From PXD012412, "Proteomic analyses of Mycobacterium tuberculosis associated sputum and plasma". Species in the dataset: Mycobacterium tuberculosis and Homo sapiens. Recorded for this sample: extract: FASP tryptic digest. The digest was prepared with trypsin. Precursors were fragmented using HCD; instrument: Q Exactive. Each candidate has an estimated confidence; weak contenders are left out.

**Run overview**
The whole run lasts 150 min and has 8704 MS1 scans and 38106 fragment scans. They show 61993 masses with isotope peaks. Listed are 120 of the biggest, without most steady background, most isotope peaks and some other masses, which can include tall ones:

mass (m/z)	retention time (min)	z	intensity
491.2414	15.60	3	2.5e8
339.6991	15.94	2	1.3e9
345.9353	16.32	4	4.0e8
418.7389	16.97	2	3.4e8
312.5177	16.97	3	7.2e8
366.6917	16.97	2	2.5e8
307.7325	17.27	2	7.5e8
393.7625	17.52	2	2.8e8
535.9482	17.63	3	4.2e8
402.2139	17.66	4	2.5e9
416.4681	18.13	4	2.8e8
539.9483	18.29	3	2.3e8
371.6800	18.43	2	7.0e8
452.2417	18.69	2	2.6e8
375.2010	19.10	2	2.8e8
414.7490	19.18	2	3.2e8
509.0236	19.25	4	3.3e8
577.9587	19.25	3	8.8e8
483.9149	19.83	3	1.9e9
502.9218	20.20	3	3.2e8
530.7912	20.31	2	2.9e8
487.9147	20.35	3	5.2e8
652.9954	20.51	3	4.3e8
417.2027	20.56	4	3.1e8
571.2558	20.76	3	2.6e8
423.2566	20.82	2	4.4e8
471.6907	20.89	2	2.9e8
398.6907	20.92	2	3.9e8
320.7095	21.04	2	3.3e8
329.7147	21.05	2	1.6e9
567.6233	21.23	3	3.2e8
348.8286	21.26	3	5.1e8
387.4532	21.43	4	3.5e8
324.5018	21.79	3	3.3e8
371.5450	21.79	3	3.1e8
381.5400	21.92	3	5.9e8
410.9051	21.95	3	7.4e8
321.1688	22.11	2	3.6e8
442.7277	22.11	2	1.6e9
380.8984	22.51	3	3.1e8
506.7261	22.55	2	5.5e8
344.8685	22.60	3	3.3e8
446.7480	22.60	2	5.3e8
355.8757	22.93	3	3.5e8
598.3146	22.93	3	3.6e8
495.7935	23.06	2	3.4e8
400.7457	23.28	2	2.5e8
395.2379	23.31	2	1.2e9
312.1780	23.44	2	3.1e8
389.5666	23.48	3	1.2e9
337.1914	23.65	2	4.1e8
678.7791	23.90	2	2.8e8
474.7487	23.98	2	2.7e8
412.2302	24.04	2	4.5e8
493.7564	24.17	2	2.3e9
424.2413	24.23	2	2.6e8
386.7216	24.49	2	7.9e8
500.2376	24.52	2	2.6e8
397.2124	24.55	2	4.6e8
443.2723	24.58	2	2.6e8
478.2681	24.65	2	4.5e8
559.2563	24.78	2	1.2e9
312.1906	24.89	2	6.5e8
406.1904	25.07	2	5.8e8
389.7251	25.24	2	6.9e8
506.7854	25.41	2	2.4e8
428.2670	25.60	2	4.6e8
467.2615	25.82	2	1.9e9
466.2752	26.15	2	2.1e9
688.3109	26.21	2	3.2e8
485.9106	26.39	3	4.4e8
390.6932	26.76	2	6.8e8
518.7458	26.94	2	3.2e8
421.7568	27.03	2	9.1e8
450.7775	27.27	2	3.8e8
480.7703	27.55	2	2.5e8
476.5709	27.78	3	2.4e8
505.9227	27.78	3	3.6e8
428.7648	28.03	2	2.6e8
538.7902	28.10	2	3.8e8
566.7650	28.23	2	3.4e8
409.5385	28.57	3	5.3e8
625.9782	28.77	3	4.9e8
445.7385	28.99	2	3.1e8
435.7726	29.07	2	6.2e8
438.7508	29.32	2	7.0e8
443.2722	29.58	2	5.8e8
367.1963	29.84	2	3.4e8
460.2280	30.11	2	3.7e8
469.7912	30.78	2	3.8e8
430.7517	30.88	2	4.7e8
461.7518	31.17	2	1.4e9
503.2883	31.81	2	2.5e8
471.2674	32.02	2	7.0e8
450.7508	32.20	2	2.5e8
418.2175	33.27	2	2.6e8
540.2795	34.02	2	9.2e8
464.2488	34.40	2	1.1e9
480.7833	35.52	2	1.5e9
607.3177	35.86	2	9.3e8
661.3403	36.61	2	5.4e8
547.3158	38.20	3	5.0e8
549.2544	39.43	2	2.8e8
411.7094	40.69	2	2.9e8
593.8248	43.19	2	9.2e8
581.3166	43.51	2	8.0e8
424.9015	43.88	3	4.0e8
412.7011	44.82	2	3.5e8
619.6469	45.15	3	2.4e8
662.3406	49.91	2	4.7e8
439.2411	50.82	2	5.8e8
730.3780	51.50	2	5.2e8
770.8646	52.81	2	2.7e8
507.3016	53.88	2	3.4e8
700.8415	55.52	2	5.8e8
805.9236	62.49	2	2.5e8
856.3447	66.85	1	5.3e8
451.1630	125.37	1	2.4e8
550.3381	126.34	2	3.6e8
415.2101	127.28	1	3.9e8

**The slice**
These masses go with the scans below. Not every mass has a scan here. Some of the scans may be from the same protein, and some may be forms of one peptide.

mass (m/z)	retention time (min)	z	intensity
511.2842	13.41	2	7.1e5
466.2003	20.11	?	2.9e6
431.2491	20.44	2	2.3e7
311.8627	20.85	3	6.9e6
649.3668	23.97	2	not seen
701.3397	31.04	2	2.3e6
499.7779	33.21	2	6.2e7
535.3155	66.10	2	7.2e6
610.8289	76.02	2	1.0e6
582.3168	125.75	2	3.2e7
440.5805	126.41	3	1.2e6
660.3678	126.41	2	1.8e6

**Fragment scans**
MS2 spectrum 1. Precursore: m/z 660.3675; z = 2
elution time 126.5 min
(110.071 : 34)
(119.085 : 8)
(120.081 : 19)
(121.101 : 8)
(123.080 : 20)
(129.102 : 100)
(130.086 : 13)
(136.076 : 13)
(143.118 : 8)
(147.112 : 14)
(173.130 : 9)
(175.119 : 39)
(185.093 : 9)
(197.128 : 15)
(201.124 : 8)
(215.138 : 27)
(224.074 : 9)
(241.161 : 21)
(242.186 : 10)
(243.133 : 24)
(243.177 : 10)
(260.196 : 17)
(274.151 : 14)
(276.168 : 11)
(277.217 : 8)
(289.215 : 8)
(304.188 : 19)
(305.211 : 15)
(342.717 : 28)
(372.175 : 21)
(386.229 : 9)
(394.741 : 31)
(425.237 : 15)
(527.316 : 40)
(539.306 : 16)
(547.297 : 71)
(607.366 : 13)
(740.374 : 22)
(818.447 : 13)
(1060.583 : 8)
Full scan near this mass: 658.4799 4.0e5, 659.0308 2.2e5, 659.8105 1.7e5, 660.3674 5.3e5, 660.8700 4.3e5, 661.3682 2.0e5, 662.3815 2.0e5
Peak annotations: Y immonium (136.076) | y1 (175.119) | a2 (215.138) | b2 (243.133) | b3 (372.175) | y8++ (539.306) | y4 (607.366) | y6-NH3 (818.447) | y8-NH3 (1060.583)
Best match: IEEILDYLRR
Confidence: very likely
Not ruled out: none found

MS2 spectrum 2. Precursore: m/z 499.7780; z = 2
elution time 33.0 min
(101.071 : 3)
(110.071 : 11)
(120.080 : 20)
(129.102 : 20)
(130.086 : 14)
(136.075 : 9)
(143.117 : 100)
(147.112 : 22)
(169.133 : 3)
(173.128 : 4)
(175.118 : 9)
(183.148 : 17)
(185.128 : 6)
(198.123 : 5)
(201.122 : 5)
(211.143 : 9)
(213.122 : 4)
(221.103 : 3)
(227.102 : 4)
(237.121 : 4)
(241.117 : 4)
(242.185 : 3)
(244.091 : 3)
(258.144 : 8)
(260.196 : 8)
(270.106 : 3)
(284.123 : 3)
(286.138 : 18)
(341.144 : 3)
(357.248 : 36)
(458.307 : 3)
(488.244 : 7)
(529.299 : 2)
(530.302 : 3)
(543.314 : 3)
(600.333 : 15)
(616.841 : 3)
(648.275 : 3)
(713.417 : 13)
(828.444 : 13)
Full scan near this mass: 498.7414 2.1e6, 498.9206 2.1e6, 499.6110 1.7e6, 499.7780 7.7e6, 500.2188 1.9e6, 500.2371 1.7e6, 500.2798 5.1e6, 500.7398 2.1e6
Peak annotations: y1-H2O (129.102) | y1-NH3 (130.086) | y1 (147.112) | y2-H2O (242.185) | b2 (244.091) | y2 (260.196) | y3 (357.248)
Best match: ENGEVLPLK
Confidence: long shot
Not ruled out: [Carbamidomethyl]-LSPASEPLK, long shot; [Carbamidomethyl]-LSPASELPK, long shot

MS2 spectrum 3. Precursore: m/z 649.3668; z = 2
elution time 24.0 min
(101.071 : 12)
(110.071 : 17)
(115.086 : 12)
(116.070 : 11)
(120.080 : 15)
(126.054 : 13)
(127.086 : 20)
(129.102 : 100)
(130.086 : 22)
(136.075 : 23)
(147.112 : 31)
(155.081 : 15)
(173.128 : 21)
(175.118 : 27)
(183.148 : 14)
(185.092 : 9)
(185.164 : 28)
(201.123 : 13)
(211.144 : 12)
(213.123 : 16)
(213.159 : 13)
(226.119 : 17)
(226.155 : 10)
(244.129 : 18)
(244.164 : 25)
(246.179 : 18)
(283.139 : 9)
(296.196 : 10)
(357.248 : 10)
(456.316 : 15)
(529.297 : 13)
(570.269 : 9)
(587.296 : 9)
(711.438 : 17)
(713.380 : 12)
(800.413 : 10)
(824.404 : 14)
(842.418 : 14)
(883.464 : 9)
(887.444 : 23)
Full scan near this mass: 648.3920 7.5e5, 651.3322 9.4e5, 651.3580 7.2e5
Peak annotations: y1-H2O (129.102) | y1-NH3 (130.086) | y1 (147.112) | y2 (246.179) | int NPA (283.139) | y4 (456.316) | b5-NH3 (570.269) | b5 (587.296) | y7 (711.438) | b8-H2O (824.404) | b8 (842.418)
Best match: KAC[Carbamidomethyl]LNPASPIVK
Confidence: very likely
Not ruled out: none found

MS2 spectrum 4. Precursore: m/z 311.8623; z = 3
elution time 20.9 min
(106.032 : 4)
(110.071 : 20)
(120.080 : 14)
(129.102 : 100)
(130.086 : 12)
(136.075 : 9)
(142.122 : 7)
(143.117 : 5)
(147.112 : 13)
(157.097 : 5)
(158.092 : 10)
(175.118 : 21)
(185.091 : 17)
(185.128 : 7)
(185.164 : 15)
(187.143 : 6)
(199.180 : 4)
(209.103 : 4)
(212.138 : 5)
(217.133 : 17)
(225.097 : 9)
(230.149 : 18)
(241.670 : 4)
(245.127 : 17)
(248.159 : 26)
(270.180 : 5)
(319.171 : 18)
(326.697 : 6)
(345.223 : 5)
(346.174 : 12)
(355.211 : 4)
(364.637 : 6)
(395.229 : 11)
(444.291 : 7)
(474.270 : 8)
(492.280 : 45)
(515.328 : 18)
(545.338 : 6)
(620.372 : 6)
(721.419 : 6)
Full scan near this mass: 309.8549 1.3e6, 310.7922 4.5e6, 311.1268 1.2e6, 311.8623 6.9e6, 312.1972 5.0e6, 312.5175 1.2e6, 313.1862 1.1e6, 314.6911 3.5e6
Peak annotations: F immonium (120.080) | y1-H2O (129.102) | y1-NH3 (130.086) | y1 (147.112) | a2 (185.164) | y2-H2O (230.149) | y2 (248.159) | b5++ (270.180) | int PFT (346.174) | y3 (395.229) | y4-H2O (474.270) | y4 (492.280) | y5 (620.372) | y6 (721.419)
Best match: VITKPFTK
Confidence: near certain
Not ruled out: none found

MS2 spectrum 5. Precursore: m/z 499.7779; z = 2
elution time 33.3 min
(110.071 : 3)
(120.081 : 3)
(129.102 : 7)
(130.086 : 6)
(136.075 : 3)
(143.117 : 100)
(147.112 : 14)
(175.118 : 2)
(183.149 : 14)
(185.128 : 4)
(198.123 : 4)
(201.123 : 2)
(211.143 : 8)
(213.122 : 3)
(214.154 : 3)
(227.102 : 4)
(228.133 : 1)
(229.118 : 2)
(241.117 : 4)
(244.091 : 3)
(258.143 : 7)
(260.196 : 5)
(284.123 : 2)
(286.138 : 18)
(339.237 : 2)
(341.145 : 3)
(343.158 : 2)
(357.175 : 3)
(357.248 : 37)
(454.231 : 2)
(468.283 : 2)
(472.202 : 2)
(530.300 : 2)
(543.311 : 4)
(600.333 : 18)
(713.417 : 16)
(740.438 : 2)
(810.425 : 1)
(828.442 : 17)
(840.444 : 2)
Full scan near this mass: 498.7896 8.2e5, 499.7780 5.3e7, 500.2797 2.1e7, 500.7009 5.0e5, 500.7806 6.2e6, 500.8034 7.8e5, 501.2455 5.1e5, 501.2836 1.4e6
Peak annotations: y1-H2O (129.102) | y1-NH3 (130.086) | a1 (143.117) | y1 (147.112) | int PL-CO (183.149) | int PL (211.143) | int EP (227.102) | b2 (258.143) | y2 (260.196) | y3-H2O (339.237) | int SPAS (343.158) | y3 (357.248) | y4-H2O (468.283) | y8-H2O (810.425) | y8 (828.442)
Best match: [Carbamidomethyl]-LSPASEPLK
Confidence: long shot
Not ruled out: ENGEVLPLK, long shot; [Carbamidomethyl]-LSPASELPK, long shot

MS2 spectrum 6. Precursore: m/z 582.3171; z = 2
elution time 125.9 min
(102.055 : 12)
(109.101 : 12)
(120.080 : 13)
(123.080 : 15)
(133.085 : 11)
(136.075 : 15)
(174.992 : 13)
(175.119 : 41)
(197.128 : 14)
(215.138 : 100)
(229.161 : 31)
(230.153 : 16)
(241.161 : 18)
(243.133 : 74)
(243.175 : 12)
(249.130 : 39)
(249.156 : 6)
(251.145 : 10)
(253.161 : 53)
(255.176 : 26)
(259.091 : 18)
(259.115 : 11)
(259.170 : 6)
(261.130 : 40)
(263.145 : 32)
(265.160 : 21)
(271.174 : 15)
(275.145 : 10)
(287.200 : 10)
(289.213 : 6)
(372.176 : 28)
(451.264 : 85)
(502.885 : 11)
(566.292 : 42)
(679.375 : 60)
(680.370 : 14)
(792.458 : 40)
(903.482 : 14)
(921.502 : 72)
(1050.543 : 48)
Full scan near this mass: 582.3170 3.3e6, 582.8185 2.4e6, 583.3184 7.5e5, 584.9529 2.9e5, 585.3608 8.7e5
Against scan 1, this peptide measures about 156.10 Da lighter. Recurring here: that scan's b2, b3 and y1. Shifted by that mass: scan 1's y4 to 451.264 (y3 here).
Peak annotations: E immonium (102.055) | Y immonium (136.075) | y1 (175.119) | a2 (215.138) | b2 (243.133) | int EE (259.091) | y2-NH3 (271.174) | b3 (372.176) | y3 (451.264) | y4 (566.292) | y5 (679.375) | y6 (792.458) | y7-H2O (903.482) | y7 (921.502) | y8 (1050.543)
Best match: IEEILDYLR
Confidence: near certain
Not ruled out: none found

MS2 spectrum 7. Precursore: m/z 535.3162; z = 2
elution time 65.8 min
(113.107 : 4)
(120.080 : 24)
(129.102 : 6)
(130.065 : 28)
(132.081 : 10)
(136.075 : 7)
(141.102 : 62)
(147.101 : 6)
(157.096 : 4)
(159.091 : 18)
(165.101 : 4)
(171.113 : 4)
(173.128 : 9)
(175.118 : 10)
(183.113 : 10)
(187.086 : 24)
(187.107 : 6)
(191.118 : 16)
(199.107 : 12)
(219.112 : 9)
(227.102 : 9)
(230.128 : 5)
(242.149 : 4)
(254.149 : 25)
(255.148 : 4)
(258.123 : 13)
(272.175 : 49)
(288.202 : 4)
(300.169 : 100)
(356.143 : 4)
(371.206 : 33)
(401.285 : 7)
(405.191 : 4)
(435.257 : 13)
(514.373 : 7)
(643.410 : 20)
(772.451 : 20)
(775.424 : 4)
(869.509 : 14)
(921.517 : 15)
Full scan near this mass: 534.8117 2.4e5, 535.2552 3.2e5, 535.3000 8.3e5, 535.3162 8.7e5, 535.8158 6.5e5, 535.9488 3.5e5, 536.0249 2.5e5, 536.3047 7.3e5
Peak annotations: a2 (173.128) | y1 (175.118) | b2-H2O (183.113) | y2 (288.202) | y3 (401.285) | y7++ (435.257) | y4 (514.373) | y5 (643.410) | y6 (772.451) | y7 (869.509)
Best match: LSPEELLLR
Confidence: near certain
Not ruled out: none found

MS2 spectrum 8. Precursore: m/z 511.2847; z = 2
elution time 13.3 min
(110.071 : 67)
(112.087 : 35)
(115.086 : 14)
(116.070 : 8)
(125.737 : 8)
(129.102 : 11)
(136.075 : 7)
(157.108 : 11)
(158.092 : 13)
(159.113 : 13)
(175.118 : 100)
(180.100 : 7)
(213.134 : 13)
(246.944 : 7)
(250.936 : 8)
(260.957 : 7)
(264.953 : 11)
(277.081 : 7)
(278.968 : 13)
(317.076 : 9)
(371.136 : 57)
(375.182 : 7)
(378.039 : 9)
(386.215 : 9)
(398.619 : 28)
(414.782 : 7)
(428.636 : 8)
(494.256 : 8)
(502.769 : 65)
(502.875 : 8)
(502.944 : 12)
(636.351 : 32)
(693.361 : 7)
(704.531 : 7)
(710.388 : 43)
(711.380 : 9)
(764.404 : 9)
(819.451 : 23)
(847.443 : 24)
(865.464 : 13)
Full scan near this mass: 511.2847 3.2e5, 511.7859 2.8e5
Peak annotations: H immonium (110.071) | R-NH3 immonium (112.087) | y1-H2O (157.108) | y1-NH3 (158.092) | y1 (175.118) | b3 (386.215) | p-NH3++ (502.769) | y5 (636.351) | b6-NH3 (693.361) | b6 (710.388) | y6 (764.404) | a7 (819.451) | b7 (847.443) | y7 (865.464)
Best match: RTQPLNHR
Confidence: near certain
Not ruled out: none found

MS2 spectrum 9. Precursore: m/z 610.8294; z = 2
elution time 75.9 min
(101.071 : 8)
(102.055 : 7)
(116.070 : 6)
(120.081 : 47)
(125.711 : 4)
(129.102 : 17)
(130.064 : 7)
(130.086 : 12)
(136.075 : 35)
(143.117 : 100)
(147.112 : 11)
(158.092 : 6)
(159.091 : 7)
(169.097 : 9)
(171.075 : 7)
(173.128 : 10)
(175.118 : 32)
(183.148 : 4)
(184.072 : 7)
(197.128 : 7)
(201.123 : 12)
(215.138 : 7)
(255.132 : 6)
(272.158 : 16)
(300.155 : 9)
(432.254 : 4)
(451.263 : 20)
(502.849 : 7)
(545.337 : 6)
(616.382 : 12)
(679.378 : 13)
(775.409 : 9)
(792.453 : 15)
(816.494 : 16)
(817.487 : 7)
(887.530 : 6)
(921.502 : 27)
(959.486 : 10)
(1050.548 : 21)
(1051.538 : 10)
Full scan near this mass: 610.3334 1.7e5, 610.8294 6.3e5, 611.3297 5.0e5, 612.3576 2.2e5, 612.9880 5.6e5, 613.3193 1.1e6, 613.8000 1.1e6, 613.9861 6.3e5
Compared with scan 6, the neutral mass is about 57.02 Da heavier. Recurring here: that scan's y1, y3, y5, y6, y7 and y8. Moved by the same mass: that scan's b2 to 300.155.
Peak annotations: E immonium (102.055) | Y immonium (136.075) | a1 (143.117) | y1-NH3 (158.092) | y1 (175.118) | a2 (272.158) | b2 (300.155) | y3 (451.263) | y5 (679.378) | y6 (792.453) | y7 (921.502) | y8 (1050.548)
Best match: [Carbamidomethyl]-IEEILDYLR
Confidence: very likely
Not ruled out: none found

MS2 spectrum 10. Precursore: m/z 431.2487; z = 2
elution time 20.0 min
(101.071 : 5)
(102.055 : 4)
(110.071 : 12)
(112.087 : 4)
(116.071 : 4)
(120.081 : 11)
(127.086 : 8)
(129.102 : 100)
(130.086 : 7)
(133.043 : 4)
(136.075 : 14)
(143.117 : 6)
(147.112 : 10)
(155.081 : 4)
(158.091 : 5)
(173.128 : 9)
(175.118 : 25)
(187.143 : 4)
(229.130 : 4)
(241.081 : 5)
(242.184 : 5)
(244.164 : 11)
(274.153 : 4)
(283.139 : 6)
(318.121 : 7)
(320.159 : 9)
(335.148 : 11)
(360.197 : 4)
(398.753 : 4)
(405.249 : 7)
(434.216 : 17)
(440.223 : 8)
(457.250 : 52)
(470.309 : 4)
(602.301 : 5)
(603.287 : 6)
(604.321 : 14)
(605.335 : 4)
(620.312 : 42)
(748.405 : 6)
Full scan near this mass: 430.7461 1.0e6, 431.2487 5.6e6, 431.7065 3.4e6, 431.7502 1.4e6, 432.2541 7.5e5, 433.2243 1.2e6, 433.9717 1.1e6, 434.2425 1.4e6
Peak annotations: Q immonium (101.071) | R-NH3 immonium (112.087) | Y immonium (136.075) | y1-NH3 (158.091) | y1 (175.118) | y4++ (229.130) | b2 (242.184) | int PGQ (283.139) | y3 (360.197) | b3 (405.249) | y4-NH3 (440.223) | y4 (457.250) | y5-NH3 (603.287) | y5 (620.312) | y6 (748.405)
Best match: IKYPGQR
Confidence: near certain
Not ruled out: none found

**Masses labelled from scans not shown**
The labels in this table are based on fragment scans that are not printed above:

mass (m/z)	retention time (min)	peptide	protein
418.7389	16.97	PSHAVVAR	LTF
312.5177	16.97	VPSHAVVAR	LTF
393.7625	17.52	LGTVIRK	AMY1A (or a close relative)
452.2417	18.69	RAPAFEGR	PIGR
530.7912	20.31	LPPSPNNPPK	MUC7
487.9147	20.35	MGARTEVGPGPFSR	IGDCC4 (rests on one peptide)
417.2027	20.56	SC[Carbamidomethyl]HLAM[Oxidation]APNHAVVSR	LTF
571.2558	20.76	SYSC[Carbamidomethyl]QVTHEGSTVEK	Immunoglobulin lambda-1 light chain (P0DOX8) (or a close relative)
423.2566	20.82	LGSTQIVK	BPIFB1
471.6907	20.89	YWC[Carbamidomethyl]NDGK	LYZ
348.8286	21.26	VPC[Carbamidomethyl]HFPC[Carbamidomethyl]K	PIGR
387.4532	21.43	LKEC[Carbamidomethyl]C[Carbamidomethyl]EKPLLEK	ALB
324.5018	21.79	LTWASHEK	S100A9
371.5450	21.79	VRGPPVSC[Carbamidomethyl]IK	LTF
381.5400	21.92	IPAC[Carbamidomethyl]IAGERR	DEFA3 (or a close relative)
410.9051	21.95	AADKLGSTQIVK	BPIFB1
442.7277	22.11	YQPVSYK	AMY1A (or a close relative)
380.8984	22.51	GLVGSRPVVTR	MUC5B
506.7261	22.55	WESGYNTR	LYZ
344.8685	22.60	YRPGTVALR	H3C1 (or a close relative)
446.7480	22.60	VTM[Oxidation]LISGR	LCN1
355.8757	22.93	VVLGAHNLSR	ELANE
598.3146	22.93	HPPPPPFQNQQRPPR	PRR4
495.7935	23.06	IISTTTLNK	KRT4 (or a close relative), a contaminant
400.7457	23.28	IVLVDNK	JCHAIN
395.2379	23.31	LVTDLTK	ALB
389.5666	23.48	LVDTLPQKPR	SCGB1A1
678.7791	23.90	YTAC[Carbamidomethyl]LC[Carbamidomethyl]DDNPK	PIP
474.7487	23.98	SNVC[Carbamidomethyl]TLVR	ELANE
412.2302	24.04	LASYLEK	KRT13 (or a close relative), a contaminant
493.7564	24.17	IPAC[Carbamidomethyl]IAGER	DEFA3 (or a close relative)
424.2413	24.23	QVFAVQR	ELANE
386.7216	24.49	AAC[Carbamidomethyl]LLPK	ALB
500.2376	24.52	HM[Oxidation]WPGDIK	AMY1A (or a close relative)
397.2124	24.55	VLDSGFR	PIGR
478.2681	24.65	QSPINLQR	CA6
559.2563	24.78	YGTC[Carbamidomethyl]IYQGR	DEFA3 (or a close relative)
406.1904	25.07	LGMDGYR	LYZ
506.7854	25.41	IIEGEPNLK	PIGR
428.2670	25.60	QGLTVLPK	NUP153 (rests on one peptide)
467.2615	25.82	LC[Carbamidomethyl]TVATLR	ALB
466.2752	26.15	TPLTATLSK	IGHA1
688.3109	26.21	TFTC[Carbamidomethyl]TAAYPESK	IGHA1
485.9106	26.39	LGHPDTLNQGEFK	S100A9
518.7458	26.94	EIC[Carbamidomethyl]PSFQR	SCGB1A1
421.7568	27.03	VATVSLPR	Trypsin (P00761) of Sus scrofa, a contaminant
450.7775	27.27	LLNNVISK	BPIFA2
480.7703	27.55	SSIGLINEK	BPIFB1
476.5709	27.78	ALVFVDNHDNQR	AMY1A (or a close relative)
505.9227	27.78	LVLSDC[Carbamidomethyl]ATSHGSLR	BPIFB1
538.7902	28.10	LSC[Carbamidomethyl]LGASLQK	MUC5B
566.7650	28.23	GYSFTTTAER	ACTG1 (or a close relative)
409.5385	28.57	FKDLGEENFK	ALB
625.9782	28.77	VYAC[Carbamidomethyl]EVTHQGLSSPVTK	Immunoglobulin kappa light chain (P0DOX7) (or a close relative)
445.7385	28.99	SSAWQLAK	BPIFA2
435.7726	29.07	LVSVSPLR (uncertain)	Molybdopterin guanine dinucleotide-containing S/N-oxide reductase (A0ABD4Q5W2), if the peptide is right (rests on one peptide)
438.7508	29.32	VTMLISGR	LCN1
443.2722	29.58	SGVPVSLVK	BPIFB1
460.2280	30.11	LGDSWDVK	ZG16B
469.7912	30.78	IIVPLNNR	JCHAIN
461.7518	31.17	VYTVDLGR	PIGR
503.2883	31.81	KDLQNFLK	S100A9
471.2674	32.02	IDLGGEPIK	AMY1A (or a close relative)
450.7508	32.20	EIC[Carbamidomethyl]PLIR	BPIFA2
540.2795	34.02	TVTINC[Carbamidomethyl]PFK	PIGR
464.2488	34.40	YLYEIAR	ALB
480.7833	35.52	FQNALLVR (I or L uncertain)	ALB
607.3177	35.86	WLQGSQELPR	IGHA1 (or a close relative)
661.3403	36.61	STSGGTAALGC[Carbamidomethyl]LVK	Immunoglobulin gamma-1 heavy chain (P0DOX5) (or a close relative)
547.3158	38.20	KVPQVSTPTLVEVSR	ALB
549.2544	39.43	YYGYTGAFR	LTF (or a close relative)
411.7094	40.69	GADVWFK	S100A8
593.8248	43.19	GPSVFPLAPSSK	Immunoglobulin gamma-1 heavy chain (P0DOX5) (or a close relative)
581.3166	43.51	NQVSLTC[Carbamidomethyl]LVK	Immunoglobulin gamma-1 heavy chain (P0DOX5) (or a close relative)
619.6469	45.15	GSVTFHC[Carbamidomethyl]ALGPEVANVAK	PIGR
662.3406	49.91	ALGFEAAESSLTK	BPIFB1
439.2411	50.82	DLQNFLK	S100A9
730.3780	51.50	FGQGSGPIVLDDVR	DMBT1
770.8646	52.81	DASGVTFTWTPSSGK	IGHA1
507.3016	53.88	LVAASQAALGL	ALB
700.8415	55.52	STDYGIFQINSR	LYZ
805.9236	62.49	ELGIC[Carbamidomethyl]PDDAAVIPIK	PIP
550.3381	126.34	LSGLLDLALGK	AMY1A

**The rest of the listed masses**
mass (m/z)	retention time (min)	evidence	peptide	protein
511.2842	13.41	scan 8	RTQPLNHR	CA6
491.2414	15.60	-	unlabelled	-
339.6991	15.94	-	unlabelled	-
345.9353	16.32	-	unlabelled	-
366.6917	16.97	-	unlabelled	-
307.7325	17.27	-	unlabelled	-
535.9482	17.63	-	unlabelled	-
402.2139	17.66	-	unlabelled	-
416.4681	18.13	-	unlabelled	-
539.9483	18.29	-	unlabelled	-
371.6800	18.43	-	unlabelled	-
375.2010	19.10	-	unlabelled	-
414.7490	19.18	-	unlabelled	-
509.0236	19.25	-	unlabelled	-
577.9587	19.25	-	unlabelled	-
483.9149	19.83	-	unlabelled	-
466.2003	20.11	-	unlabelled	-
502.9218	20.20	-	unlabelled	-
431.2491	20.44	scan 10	IKYPGQR	CA6
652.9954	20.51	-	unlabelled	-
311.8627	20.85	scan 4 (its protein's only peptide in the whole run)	VITKPFTK	SLC34A2 (rests on one peptide)
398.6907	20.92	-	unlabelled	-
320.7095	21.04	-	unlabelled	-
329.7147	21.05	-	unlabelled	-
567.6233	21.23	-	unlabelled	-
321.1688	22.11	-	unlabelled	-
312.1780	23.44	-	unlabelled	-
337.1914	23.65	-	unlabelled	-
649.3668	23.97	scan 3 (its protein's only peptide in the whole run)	KAC[Carbamidomethyl]LNPASPIVK	CXCL1 (rests on one peptide)
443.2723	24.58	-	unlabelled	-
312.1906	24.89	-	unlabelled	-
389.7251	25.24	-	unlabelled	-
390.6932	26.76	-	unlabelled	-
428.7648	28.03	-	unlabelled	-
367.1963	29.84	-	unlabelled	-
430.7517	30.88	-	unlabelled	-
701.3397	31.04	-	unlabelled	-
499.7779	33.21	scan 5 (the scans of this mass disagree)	[Carbamidomethyl]-LSPASEPLK (only a guess)	-
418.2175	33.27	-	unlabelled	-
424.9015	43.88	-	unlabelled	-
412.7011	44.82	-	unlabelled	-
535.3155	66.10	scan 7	LSPEELLLR	LCP1 (or a close relative)
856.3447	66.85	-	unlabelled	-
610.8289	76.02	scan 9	[Carbamidomethyl]-IEEILDYLR	CA6
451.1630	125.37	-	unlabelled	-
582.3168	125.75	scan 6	IEEILDYLR	CA6
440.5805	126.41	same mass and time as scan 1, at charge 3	IEEILDYLRR	CA6
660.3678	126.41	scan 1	IEEILDYLRR	CA6
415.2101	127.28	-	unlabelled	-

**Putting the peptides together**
- Scans 1, 6, 8, 9 and 10: 4 peptides of Carbonic anhydrase 6 (CA6, P23280). These scans cover residues 187-193, 265-272 and 296-305 of its 308 residues.